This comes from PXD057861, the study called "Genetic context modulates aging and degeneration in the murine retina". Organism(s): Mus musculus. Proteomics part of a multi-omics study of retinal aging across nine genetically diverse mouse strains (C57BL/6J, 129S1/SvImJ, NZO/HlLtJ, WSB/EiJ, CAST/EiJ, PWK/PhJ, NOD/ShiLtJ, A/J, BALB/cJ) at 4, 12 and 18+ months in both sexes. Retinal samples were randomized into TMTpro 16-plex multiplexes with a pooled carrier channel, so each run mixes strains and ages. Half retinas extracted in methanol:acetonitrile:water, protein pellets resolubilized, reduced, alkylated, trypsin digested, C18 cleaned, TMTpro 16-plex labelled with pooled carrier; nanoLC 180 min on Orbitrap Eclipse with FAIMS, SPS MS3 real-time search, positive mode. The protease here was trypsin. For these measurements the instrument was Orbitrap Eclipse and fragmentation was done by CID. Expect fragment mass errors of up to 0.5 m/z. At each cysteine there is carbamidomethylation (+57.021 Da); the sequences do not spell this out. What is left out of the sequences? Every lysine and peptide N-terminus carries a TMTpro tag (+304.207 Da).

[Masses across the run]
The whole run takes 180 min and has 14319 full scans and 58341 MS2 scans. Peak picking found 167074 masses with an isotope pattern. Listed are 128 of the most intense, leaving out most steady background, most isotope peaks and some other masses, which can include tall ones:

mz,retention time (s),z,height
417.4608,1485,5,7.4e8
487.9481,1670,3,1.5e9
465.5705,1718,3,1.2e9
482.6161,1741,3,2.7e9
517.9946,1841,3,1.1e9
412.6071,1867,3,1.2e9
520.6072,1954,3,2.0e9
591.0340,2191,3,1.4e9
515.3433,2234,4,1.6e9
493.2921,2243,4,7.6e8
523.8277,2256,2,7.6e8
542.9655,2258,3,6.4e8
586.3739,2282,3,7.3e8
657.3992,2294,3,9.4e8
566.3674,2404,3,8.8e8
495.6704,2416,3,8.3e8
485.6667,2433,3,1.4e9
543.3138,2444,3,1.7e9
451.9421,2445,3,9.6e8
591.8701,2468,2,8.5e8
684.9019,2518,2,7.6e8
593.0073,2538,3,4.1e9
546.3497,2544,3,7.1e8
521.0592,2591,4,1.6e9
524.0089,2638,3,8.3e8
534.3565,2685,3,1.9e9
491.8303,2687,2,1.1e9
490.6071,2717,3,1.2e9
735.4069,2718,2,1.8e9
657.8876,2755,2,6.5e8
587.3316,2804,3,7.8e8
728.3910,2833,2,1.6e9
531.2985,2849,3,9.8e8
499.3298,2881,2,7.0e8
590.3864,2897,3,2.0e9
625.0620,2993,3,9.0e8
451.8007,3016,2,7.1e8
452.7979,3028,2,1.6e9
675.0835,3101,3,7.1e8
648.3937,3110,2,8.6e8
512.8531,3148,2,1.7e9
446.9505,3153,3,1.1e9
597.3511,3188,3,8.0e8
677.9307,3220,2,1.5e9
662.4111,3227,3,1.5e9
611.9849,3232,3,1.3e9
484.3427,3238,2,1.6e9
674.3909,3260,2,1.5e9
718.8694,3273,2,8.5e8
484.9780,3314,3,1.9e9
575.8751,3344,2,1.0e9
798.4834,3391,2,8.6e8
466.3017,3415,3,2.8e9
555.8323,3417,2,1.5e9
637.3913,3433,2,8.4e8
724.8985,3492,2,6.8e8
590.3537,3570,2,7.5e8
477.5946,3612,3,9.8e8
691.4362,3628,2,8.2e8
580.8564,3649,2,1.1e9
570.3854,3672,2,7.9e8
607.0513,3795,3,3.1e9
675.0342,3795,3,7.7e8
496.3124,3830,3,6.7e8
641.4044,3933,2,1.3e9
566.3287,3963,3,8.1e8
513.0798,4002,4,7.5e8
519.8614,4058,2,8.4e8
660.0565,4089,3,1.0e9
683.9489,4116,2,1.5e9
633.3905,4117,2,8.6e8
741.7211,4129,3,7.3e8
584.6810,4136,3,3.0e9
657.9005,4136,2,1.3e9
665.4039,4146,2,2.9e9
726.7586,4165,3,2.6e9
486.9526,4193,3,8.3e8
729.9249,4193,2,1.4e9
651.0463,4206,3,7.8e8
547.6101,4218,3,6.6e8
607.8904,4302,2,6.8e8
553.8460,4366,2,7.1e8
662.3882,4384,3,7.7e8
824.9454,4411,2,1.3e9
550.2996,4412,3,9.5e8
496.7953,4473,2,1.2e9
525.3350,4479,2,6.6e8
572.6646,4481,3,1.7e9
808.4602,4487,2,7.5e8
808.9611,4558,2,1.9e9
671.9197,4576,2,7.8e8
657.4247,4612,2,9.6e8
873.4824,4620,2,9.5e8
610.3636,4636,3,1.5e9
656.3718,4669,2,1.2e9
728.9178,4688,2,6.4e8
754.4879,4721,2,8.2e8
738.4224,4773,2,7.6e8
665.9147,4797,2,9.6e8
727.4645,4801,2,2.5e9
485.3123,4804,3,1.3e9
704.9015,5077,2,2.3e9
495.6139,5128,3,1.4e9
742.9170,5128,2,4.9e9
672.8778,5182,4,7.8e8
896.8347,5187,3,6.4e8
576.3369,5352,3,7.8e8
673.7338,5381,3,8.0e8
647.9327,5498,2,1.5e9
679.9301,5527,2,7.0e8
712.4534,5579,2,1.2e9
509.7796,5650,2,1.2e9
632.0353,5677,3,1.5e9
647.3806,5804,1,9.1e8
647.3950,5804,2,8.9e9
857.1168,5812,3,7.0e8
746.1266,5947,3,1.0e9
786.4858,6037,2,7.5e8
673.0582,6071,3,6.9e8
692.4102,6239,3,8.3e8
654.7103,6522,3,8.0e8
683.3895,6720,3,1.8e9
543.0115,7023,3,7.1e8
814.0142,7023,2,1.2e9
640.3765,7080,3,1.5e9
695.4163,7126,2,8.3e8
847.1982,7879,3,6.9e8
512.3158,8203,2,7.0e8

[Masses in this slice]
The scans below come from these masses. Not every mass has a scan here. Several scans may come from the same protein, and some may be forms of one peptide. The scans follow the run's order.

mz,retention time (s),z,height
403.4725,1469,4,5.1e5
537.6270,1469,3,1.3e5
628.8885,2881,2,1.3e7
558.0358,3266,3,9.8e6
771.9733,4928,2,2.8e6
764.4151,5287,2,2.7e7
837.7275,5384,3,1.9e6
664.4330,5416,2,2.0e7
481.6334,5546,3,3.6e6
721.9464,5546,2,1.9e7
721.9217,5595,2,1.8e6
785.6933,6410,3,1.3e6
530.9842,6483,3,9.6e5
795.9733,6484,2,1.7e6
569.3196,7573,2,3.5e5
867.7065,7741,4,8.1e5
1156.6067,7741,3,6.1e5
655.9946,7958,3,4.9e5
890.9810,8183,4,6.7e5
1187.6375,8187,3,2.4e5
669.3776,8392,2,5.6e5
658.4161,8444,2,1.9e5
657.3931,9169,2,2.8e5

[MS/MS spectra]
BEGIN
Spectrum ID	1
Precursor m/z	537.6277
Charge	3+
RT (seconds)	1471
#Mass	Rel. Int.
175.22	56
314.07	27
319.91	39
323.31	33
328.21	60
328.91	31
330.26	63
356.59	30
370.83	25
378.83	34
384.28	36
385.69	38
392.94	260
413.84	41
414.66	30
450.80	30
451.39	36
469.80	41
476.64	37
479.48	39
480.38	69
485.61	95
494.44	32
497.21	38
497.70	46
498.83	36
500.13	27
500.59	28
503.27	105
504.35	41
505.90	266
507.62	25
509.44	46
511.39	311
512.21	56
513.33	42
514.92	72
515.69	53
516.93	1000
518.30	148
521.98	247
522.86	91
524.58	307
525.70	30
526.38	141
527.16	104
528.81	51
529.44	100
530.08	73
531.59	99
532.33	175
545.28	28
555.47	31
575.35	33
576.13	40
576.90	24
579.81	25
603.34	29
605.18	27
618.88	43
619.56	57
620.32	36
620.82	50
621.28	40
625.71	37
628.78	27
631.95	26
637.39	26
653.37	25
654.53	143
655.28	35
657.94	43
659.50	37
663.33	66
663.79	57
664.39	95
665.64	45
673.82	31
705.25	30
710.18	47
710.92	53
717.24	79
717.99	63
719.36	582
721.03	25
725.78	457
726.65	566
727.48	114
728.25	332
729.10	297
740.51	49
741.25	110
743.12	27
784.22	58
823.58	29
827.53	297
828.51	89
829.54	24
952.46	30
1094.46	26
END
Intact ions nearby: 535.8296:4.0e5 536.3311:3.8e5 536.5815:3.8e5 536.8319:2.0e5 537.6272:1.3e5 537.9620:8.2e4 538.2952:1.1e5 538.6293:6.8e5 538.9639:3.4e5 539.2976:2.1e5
Sequence: GRHEPGLGGAAER
Estimated confidence: almost certain, 98%
From: Telomeric repeat-binding factor 2 (Terf2, O35144)
Assignments: 175.22 = y1; 503.27 = y5; 827.53 = y9; 518.30 = b2; 392.94 = b4^2; 526.38 = b7^2; 654.53 = b11^2; 719.36 = b12^2; 531.59 = parent-H2O^3; 504.35 = y5 M+1; 828.51 = y9 M+1

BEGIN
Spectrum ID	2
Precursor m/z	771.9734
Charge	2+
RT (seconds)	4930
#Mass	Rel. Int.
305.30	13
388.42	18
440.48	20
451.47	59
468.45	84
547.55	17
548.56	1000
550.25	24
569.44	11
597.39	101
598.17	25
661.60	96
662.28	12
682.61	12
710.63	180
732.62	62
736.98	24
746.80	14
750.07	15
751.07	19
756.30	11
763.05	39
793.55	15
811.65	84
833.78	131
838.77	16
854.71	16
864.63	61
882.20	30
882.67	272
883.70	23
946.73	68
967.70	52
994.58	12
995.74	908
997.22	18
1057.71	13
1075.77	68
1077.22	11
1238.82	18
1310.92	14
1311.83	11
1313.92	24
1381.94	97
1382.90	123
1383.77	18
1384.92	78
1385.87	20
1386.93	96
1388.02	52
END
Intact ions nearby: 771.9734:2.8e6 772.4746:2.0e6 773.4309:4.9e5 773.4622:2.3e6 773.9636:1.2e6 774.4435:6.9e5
Sequence: YEITAIPK
Estimated confidence: almost certain, 99%
From: Nucleoredoxin-like protein 2 (Nxnl2, Q9D531)
Assignments: 451.47 = y1; 548.56 = y2; 661.60 = y3; 732.62 = y4; 833.78 = y5; 946.73 = y6; 1075.77 = y7; 468.45 = b1; 597.39 = b2; 710.63 = b3; 811.65 = b4; 882.67 = b5; 995.74 = b6; 793.55 = b4-H2O; 864.63 = b5-H2O; 440.48 = a1; 569.44 = a2; 967.70 = a6; 763.05 = parent-H2O^2; 883.70 = b5 M+1

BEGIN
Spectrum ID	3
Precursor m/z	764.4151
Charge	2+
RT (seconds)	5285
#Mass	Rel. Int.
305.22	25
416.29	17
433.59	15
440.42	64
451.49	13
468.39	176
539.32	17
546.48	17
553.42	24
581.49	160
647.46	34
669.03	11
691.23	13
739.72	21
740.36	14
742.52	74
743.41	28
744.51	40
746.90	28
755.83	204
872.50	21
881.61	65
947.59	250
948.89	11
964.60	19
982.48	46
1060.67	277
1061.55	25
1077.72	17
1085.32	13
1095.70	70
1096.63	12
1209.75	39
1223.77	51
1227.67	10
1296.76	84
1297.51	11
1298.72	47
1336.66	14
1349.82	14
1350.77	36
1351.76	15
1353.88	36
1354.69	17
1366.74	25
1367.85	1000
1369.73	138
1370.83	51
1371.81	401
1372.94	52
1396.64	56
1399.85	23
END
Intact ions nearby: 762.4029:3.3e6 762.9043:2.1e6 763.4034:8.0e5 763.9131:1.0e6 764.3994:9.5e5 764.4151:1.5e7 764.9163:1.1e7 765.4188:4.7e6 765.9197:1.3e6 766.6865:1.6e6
Sequence: YIWNTLNSGR
Estimated confidence: almost certain, 99%
From: Citrate synthase, mitochondrial (Cs, Q9CZU6)
Assignments: 647.46 = y6; 947.59 = y8; 1060.67 = y9; 468.39 = b1; 581.49 = b2; 881.61 = b4; 1095.70 = b6; 1209.75 = b7; 1296.76 = b8; 1353.88 = b9; 744.51 = y7-NH3; 964.60 = b5-H2O; 1077.72 = b6-H2O; 440.42 = a1; 553.42 = a2; 755.83 = parent-H2O^2; 1061.55 = y9 M+1; 1096.63 = b6 M+1; 1354.69 = b9 M+1

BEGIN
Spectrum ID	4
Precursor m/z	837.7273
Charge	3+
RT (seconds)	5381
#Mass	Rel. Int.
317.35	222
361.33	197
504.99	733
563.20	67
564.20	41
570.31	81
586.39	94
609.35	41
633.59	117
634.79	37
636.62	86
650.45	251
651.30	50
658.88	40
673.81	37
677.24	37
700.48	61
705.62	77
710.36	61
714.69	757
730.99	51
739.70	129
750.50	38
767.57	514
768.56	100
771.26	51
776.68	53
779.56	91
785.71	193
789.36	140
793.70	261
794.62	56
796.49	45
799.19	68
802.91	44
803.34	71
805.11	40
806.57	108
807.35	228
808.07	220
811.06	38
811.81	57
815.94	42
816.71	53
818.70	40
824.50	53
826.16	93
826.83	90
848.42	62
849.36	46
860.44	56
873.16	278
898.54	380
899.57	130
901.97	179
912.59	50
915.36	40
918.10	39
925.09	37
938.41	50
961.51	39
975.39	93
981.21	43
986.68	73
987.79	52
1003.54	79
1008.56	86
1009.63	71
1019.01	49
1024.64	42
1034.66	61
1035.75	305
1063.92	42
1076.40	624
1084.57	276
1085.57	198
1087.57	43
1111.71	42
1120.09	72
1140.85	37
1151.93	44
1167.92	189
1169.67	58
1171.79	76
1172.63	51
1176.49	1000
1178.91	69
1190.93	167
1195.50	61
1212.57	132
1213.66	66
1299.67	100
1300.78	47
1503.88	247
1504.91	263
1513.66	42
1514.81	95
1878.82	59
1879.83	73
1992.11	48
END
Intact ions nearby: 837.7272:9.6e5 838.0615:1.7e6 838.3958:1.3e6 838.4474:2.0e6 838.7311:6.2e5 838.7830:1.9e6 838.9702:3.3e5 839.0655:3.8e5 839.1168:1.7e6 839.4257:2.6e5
Sequence: RGDYPDYQQWMGFSDSVR
Estimated confidence: almost certain, 99%
From: Gamma-crystallin D (Crygd, P04342) (or a close relative)
Assignments: 361.33 = y3; 710.36 = y6; 767.57 = y7; 898.54 = y8; 1084.57 = y9; 1212.57 = y10; 1503.88 = y12; 1878.82 = y15; 633.59 = b3; 317.35 = b3^2; 796.49 = b4; 1008.56 = b6; 504.99 = b6^2; 1171.79 = b7; 586.39 = b7^2; 1299.67 = b8; 650.45 = b8^2; 714.69 = b9^2; 807.35 = b10^2; 873.16 = b11^2; 975.39 = b13^2; 1076.40 = b15^2; 750.50 = y7-NH3; 779.56 = b4-NH3; 634.79 = b3 M+1; 768.56 = y7 M+1; 899.57 = y8 M+1; 1085.57 = y9 M+1; 1172.63 = b7 M+1; 1213.66 = y10 M+1; 1300.78 = b8 M+1; 1504.91 = y12 M+1; 1879.83 = y15 M+1

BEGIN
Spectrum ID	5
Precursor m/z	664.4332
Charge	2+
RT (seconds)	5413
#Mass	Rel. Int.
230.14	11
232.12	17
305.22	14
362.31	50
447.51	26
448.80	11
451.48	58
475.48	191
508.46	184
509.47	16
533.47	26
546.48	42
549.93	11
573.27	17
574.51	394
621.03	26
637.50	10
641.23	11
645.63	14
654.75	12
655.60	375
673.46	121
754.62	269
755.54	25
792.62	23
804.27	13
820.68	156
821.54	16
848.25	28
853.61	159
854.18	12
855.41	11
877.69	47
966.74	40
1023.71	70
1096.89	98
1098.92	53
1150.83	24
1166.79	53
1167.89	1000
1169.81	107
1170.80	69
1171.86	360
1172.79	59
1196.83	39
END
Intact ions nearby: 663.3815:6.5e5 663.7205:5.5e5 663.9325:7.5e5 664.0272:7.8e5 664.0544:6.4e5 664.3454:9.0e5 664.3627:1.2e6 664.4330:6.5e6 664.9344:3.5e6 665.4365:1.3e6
Sequence: GLVVFGK
Estimated confidence: almost certain, 99%
From: Secernin-1 (Scrn1, Q9CZC8)
Assignments: 451.48 = y1; 508.46 = y2; 754.62 = y4; 853.61 = y5; 966.74 = y6; 362.31 = b1; 475.48 = b2; 574.51 = b3; 673.46 = b4; 820.68 = b5; 877.69 = b6; 637.50 = y3-H2O; 447.51 = a2; 546.48 = a3; 792.62 = a5; 509.47 = y2 M+1; 755.54 = y4 M+1; 821.54 = b5 M+1

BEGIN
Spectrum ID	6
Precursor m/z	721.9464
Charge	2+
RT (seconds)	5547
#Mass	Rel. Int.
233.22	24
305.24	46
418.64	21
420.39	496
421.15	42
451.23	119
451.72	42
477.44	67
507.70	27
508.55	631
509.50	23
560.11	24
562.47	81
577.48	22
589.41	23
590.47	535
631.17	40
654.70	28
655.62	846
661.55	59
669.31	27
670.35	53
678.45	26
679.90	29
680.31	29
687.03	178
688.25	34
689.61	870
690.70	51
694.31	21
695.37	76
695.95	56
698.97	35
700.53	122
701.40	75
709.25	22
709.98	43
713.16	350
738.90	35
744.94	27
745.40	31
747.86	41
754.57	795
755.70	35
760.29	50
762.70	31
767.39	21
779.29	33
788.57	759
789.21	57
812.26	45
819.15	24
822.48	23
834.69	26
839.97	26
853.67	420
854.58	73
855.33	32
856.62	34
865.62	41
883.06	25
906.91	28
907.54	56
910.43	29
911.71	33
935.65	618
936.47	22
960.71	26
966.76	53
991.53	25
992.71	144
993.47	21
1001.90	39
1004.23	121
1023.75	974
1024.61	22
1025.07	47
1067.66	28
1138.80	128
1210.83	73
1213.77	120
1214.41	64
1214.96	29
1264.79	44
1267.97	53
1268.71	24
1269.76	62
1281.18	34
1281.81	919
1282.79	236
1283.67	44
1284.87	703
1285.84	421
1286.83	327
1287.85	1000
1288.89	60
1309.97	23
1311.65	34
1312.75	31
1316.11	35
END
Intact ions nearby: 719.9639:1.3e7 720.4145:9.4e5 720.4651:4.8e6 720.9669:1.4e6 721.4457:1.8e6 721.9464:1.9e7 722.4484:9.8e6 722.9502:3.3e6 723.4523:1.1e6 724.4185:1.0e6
Relative to scan 5, the neutral mass is about 115.03 Da heavier. Shared peaks include that scan's y2, y4, y5 and y6. Moved by the same mass: scan 5's b1 to 477.44 (b2 here), b2 to 590.47 (b3 here), b3 to 689.61 (b4 here), b4 to 788.57 (b5 here), b5 to 935.65 (b6 here).
Sequence: DGLVVFGK
Estimated confidence: almost certain, 99%
From: Secernin-1 (Scrn1, Q9CZC8)
Assignments: 508.55 = y2; 655.62 = y3; 754.57 = y4; 853.67 = y5; 966.76 = y6; 1023.75 = y7; 420.39 = b1; 477.44 = b2; 590.47 = b3; 689.61 = b4; 788.57 = b5; 935.65 = b6; 992.71 = b7; 562.47 = a3; 661.55 = a4; 713.16 = parent-H2O^2; 509.50 = y2 M+1; 690.70 = b4 M+1; 755.70 = y4 M+1; 854.58 = y5 M+1; 936.47 = b6 M+1; 1024.61 = y7 M+1

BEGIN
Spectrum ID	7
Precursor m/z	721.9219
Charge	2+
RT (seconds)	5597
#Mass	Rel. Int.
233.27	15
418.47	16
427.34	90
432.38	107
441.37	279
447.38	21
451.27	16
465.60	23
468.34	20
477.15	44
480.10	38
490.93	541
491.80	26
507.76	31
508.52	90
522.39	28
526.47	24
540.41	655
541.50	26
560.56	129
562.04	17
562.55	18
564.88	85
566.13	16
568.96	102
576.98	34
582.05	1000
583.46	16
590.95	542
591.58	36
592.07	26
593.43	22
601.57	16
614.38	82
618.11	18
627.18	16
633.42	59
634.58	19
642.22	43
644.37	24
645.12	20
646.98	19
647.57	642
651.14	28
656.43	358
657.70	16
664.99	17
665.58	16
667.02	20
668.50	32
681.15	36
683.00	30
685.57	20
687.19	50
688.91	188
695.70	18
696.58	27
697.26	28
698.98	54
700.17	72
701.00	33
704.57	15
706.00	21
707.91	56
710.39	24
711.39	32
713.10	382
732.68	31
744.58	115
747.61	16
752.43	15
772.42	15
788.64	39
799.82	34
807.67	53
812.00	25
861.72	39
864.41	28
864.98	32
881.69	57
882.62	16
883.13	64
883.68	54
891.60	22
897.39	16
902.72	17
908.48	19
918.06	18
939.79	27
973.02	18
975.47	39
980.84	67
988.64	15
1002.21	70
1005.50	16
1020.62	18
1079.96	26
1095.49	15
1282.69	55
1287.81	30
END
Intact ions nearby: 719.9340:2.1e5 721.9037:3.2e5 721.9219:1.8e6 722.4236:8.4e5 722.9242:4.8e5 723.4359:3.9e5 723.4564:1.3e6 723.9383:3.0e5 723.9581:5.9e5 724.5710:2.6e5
Sequence: AALPSHVVTML
Estimated confidence: almost certain, 98%
From: Citrate synthase, mitochondrial (Cs, Q9CZU6)
Assignments: 883.68 = y8; 447.38 = b2; 560.56 = b3; 744.58 = b5; 881.69 = b6; 441.37 = b6^2; 980.84 = b7; 490.93 = b7^2; 540.41 = b8^2; 590.95 = b9^2; 656.43 = b10^2; 432.38 = b6-H2O^2; 713.10 = parent-H2O^2; 882.62 = b6 M+1

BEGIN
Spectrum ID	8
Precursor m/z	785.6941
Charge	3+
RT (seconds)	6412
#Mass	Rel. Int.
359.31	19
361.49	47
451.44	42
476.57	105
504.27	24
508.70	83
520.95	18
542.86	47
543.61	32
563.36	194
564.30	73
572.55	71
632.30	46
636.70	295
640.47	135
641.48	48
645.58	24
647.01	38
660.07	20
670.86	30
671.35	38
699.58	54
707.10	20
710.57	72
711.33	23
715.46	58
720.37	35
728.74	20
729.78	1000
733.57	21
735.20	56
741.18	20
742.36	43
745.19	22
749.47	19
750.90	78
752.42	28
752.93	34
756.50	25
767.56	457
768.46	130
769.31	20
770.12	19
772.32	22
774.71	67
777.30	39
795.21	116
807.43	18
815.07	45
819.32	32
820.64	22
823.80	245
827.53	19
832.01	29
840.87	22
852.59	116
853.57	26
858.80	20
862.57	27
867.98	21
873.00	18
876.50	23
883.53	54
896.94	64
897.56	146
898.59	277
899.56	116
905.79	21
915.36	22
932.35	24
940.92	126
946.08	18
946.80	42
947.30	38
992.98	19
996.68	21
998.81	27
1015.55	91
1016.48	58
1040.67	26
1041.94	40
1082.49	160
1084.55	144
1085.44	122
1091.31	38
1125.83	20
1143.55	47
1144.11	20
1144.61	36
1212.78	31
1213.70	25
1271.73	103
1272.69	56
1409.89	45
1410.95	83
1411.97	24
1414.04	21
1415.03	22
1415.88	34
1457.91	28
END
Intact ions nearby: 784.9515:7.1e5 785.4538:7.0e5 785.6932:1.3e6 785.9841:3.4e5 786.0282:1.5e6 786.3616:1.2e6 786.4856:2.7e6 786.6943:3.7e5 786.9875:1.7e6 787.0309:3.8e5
Against scan 4, the neutral mass is about 156.10 Da lighter. Recurring here: scan 4's y3, y6, y7, y8, y9 and y10. Shifted by that mass, divided by the ion's charge: scan 4's b4 to 640.47 (b3 here), b6 to 852.59 (b5 here), b7 to 1015.55 (b6 here), b7^2 to 508.70 (b6^2 here), b8 to 1143.55 (b7 here).
Sequence: GDYPDYQQWMGFSDSVR
Estimated confidence: almost certain, 99%
From: Gamma-crystallin D (Crygd, P04342) (or a close relative)
Assignments: 361.49 = y3; 476.57 = y4; 563.36 = y5; 710.57 = y6; 767.56 = y7; 898.59 = y8; 1084.55 = y9; 542.86 = y9^2; 1212.78 = y10; 640.47 = b3; 852.59 = b5; 1015.55 = b6; 508.70 = b6^2; 1143.55 = b7; 1271.73 = b8; 636.70 = b8^2; 1457.91 = b9; 729.78 = b9^2; 795.21 = b10^2; 823.80 = b11^2; 940.92 = b13^2; 564.30 = y5 M+1; 641.48 = b3 M+1; 768.46 = y7 M+1; 853.57 = b5 M+1; 899.56 = y8 M+1; 1016.48 = b6 M+1; 1085.44 = y9 M+1; 1213.70 = y10 M+1; 1272.69 = b8 M+1

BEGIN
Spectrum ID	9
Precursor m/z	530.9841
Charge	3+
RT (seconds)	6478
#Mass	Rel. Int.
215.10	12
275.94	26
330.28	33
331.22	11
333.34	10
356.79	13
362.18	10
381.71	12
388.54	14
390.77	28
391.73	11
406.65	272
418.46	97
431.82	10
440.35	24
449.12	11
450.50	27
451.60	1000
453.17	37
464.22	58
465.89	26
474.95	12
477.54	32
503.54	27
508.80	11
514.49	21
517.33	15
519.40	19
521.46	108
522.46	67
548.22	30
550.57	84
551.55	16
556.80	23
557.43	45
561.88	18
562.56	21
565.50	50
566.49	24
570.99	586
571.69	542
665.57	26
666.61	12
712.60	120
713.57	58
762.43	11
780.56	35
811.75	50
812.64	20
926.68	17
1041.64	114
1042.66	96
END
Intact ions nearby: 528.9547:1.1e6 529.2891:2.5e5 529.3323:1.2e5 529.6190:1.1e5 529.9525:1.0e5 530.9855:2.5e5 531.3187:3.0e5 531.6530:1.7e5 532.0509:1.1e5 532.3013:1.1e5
Sequence: FIFVDDVK
Estimated confidence: almost certain, 99%
From: Secernin-1 (Scrn1, Q9CZC8)
Assignments: 451.60 = y1; 550.57 = y2; 275.94 = y2^2; 665.57 = y3; 780.56 = y4; 390.77 = y4^2; 440.35 = y5^2; 565.50 = b2; 712.60 = b3; 811.75 = b4; 406.65 = b4^2; 926.68 = b5; 1041.64 = b6; 521.46 = b6^2; 551.55 = y2 M+1; 566.49 = b2 M+1; 666.61 = y3 M+1; 713.57 = b3 M+1; 812.64 = b4 M+1; 1042.66 = b6 M+1

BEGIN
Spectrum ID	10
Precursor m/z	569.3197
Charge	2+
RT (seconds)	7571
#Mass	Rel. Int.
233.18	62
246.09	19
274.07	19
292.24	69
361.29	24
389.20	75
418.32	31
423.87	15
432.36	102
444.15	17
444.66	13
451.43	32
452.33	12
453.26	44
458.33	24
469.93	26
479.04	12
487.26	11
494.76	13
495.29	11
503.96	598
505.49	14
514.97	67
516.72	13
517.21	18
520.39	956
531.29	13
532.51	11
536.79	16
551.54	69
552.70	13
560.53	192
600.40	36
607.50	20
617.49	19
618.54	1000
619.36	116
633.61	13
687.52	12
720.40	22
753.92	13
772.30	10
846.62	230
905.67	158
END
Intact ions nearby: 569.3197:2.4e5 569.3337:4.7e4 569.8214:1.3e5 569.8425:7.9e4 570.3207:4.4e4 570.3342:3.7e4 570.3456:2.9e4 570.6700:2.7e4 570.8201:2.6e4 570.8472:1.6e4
Sequence: ISIPMCL
Estimated confidence: highly likely, 95%
From: Neutral alpha-glucosidase AB (Ganab, Q8BHN3)
Assignments: 292.24 = y2; 520.39 = y4; 720.40 = y6; 418.32 = b1; 618.54 = b3; 846.62 = b5; 600.40 = b3-H2O; 560.53 = parent-H2O^2; 619.36 = b3 M+1

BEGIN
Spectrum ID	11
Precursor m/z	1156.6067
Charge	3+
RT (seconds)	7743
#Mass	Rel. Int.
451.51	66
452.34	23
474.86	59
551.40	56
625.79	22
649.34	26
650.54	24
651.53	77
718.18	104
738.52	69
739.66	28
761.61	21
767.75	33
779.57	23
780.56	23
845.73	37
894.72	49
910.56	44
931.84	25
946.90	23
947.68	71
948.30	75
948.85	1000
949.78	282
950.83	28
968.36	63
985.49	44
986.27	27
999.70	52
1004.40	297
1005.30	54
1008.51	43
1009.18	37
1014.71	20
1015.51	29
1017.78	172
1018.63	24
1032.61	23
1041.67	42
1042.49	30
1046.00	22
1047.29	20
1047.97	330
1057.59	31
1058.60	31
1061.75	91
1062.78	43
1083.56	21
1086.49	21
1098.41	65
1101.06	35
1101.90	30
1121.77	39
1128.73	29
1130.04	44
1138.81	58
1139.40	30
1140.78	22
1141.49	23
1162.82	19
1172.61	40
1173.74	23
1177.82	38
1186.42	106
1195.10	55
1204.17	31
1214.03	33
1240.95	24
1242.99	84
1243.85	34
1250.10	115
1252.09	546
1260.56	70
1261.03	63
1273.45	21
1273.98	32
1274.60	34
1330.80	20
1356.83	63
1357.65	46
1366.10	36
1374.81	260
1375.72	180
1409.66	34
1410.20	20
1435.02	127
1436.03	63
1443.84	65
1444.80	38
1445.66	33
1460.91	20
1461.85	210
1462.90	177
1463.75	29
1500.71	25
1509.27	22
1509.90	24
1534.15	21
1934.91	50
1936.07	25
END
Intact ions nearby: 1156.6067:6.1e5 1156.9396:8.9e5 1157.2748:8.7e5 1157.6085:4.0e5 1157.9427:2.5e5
Sequence: FVVEDYDTTSPNDFVGQSTLPLSSLK
Estimated confidence: almost certain, 99%
From: 1-phosphatidylinositol 4,5-bisphosphate phosphodiesterase delta-3 (Plcd3, Q8K2J0)
Assignments: 451.51 = y1; 651.53 = y3; 738.52 = y4; 948.85 = y6; 1061.75 = y7; 1162.82 = y8; 1250.10 = y9; 1435.02 = y11; 718.18 = y11^2; 1534.15 = y12; 1004.40 = y16^2; 1047.97 = y17^2; 1098.41 = y18^2; 551.40 = b2; 779.57 = b4; 1057.59 = b6; 1172.61 = b7; 1374.81 = b9; 1461.85 = b10; 1934.91 = b14; 1017.78 = b15^2; 761.61 = b4-H2O; 1252.09 = b20-H2O^2; 739.66 = y4 M+1; 949.78 = y6 M+1; 1062.78 = y7 M+1; 1173.74 = b7 M+1; 1375.72 = b9 M+1; 1436.03 = y11 M+1; 1462.90 = b10 M+1; 1936.07 = b14 M+1

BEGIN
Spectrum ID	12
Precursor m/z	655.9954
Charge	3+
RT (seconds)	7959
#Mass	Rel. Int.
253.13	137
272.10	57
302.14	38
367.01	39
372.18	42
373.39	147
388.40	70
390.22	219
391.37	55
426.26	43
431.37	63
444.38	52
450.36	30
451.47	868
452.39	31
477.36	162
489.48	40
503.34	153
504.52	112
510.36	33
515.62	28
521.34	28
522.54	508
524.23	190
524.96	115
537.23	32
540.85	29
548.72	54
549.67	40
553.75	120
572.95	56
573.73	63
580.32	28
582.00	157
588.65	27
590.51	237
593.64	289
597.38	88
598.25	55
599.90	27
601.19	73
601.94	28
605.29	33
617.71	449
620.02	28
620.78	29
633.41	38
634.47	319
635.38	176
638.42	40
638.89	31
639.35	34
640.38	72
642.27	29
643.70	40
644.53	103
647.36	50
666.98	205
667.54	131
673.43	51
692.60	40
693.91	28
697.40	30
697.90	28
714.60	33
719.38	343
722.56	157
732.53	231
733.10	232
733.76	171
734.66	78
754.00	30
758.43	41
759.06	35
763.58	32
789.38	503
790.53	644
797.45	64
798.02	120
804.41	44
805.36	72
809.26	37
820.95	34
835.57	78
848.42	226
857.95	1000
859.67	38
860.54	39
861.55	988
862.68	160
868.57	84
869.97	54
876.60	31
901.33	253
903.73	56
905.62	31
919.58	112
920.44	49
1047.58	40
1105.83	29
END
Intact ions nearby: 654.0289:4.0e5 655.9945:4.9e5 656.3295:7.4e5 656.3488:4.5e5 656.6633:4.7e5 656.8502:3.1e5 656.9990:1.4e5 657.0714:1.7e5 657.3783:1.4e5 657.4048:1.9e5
Sequence: ALQDEWDAVMLHSF
Estimated confidence: almost certain, 99%
From: Pre-mRNA-processing factor 19 (Prpf19, Q99KP6)
Assignments: 253.13 = y2; 390.22 = y3; 503.34 = y4; 634.47 = y5; 804.41 = y7; 919.58 = y8; 553.75 = y9^2; 489.48 = b2; 861.55 = b5; 1047.58 = b6; 582.00 = b7^2; 666.98 = b9^2; 789.38 = b11^2; 901.33 = b13^2; 451.47 = y8-H2O^2; 848.42 = b12-H2O^2; 617.71 = b8^2 or y10^2; 732.53 = b4 or b10^2; 391.37 = y3 M+1; 635.38 = y5 M+1; 862.68 = b5 M+1; 920.44 = y8 M+1

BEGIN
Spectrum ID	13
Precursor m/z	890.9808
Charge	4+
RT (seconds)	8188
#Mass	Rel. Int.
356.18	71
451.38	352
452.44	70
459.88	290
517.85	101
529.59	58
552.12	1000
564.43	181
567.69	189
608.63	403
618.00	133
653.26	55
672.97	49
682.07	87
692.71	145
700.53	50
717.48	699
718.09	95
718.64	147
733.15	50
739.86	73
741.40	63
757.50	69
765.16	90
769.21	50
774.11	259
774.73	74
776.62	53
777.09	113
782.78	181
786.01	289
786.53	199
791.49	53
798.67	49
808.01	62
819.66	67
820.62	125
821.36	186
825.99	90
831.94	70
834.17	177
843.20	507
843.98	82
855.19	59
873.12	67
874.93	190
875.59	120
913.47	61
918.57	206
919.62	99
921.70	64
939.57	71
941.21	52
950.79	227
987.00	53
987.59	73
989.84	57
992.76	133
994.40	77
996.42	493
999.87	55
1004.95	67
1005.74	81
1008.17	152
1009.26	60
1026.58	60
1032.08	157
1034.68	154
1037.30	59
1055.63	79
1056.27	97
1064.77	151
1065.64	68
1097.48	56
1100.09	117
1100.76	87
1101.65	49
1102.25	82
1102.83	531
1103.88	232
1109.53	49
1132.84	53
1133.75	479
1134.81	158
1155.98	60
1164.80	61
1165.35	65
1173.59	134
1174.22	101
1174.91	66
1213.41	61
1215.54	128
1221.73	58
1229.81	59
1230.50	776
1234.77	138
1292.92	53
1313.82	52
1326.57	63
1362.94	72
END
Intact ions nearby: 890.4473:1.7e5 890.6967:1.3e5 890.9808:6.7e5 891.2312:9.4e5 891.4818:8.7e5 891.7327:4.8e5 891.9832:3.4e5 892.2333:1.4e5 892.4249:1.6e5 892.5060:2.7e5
Sequence: SILGDMLVTQALDSQNPEELPSPEQLK
Estimated confidence: almost certain, 99%
From: 1-phosphatidylinositol 4,5-bisphosphate phosphodiesterase delta-3 (Plcd3, Q8K2J0)
Assignments: 451.38 = y1; 564.43 = y2; 918.57 = y5; 459.88 = y5^2; 1005.74 = y6; 1102.83 = y7; 552.12 = y7^2; 608.63 = y8^2; 786.01 = y11^2; 843.20 = y12^2; 950.79 = y14^2; 1008.17 = y15^2; 1064.77 = y16^2; 921.70 = b6; 1034.68 = b7; 1133.75 = b8; 1234.77 = b9; 1362.94 = b10; 682.07 = b10^2; 717.48 = b11^2; 774.11 = b12^2; 874.93 = b14^2; 996.42 = b16^2; 1173.59 = b19^2; 1230.50 = b20^2; 1100.09 = y17^2 or b18-H2O^2; 452.44 = y1 M+1; 919.62 = y5 M+1; 1103.88 = y7 M+1; 1134.81 = b8 M+1

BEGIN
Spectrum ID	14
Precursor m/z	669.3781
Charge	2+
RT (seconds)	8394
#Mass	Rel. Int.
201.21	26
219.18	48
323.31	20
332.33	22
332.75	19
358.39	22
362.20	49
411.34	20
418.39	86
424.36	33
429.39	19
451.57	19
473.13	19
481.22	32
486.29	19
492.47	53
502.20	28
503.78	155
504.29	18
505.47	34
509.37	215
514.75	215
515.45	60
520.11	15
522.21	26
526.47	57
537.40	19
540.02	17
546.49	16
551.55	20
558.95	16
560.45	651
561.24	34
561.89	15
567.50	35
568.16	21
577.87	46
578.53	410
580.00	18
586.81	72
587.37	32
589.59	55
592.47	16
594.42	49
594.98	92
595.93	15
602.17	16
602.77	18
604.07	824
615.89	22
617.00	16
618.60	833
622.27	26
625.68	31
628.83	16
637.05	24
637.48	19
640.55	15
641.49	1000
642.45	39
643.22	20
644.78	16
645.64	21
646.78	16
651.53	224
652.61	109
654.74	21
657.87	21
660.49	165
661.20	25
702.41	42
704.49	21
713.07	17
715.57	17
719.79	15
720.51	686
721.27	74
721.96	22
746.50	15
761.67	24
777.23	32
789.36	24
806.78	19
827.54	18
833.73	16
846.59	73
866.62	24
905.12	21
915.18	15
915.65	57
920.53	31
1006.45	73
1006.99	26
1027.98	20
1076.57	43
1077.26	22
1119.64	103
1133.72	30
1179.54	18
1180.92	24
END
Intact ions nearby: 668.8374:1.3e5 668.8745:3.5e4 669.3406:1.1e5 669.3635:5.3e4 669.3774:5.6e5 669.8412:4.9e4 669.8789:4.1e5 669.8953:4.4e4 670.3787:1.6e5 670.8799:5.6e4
Compared with scan 10, this peptide measures about 200.12 Da heavier. The peaks in common include that scan's b1, b3 and b5. Moved by the same mass: scan 10's y2 to 492.47 (y4 here), y4 to 720.51 (y6 here), y6 to 920.53 (y8 here).
Sequence: ISIPMCLSL
Estimated confidence: almost certain, 99%
From: Neutral alpha-glucosidase AB (Ganab, Q8BHN3)
Assignments: 219.18 = y2; 332.33 = y3; 492.47 = y4; 720.51 = y6; 920.53 = y8; 418.39 = b1; 505.47 = b2; 618.60 = b3; 846.59 = b5; 1119.64 = b7; 201.21 = y2-H2O; 702.41 = y6-H2O; 660.49 = parent-H2O^2

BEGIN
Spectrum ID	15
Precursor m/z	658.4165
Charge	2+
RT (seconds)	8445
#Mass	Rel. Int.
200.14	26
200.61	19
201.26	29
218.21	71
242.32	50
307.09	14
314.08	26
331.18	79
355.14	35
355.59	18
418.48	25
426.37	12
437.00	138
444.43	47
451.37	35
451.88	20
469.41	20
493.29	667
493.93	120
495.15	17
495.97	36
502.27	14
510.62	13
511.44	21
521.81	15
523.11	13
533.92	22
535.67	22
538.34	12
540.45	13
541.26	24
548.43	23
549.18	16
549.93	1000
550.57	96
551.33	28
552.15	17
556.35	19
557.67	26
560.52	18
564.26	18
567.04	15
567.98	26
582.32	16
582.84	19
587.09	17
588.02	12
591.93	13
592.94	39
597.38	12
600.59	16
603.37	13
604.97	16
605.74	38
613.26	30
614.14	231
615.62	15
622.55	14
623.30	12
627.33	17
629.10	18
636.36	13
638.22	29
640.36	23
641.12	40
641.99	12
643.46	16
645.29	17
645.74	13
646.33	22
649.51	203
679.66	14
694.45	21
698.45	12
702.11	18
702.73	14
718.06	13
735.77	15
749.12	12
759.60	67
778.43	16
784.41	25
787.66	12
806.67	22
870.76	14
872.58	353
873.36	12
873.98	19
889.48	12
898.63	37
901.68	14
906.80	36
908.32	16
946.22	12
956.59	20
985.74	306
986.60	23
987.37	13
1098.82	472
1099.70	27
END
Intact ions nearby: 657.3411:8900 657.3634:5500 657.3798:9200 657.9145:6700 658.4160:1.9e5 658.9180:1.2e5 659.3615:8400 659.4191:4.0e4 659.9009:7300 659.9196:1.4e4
Sequence: LNLGGLLLQA
Estimated confidence: almost certain, 99%
From: WD repeat-containing protein 48 (Wdr48, Q8BH57)
Assignments: 218.21 = y2; 331.18 = y3; 444.43 = y4; 898.63 = y9; 418.48 = b1; 759.60 = b5; 872.58 = b6; 985.74 = b7; 1098.82 = b8; 200.14 = y2-H2O; 201.26 = y2-NH3; 649.51 = parent-H2O^2; 986.60 = b7 M+1; 1099.70 = b8 M+1

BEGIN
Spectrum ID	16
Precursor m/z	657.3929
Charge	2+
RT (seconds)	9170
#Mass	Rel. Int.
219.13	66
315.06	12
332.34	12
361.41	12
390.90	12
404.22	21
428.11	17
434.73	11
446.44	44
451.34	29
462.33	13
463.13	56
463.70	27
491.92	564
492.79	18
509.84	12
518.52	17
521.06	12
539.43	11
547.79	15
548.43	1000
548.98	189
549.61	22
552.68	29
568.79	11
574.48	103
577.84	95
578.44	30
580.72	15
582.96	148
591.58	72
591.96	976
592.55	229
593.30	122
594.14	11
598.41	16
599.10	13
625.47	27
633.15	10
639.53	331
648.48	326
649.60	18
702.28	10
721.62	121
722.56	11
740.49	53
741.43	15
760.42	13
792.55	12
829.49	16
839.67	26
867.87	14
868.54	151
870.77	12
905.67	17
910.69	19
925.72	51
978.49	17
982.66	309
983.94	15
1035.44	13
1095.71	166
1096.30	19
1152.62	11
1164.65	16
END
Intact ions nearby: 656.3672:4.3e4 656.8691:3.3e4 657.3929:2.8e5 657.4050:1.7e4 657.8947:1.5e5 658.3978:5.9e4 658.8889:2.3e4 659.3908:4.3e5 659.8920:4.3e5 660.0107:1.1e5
Sequence: VAVFFGGLSI
Estimated confidence: almost certain, 99%
From: Spliceosome RNA helicase Ddx39b (Ddx39b, Q9Z1N5)
Assignments: 219.13 = y2; 446.44 = y5; 740.49 = y7; 839.67 = y8; 404.22 = b1; 574.48 = b3; 721.62 = b4; 868.54 = b5; 925.72 = b6; 982.66 = b7; 1095.71 = b8; 648.48 = parent-H2O^2; 741.43 = y7 M+1

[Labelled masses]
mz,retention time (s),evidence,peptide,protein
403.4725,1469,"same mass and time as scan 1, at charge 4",GRHEPGLGGAAER,Terf2
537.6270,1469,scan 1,GRHEPGLGGAAER,Terf2
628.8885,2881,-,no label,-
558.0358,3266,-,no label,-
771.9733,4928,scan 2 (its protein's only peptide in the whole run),YEITAIPK,Nxnl2 (rests on one peptide)
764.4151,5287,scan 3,YIWNTLNSGR,Cs
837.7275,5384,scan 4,RGDYPDYQQWMGFSDSVR,Crygd (or a close relative)
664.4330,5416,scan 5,GLVVFGK,Scrn1
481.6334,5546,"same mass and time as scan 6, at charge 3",DGLVVFGK,Scrn1
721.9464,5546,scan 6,DGLVVFGK,Scrn1
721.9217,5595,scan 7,AALPSHVVTML,Cs
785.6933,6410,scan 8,GDYPDYQQWMGFSDSVR,Crygd (or a close relative)
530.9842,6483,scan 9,FIFVDDVK,Scrn1
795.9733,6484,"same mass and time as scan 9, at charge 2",FIFVDDVK,Scrn1
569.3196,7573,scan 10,ISIPMCL,Ganab
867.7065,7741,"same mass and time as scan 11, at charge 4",FVVEDYDTTSPNDFVGQSTLPLSSLK,Plcd3
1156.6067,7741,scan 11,FVVEDYDTTSPNDFVGQSTLPLSSLK,Plcd3
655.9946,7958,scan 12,ALQDEWDAVMLHSF,Prpf19
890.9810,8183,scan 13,SILGDMLVTQALDSQNPEELPSPEQLK,Plcd3
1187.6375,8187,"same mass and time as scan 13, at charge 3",SILGDMLVTQALDSQNPEELPSPEQLK,Plcd3
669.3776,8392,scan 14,ISIPMCLSL,Ganab
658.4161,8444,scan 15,LNLGGLLLQA,Wdr48
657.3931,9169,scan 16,VAVFFGGLSI,Ddx39b

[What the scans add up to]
- Scans 3 and 7: 2 peptides of Citrate synthase, mitochondrial (Cs, Q9CZU6). These scans cover residues 145-155 and 331-340 of its 464 residues.
- Scans 4 and 8: 2 peptides of Gamma-crystallin D (Crygd, P04342). These scans cover residues 60-77 of its 174 residues. Each could also come from a close relative.
- Scans 5, 6 and 9: 3 peptides of Secernin-1 (Scrn1, Q9CZC8). These scans cover residues 19-26 and 308-315 of its 414 residues.
- Scans 10 and 14: 2 peptides of Neutral alpha-glucosidase AB (Ganab, Q8BHN3). These scans cover residues 628-636 of its 944 residues.
- Scans 11 and 13: 2 peptides of 1-phosphatidylinositol 4,5-bisphosphate phosphodiesterase delta-3 (Plcd3, Q8K2J0). These scans cover residues 444-470 and 730-755 of its 785 residues.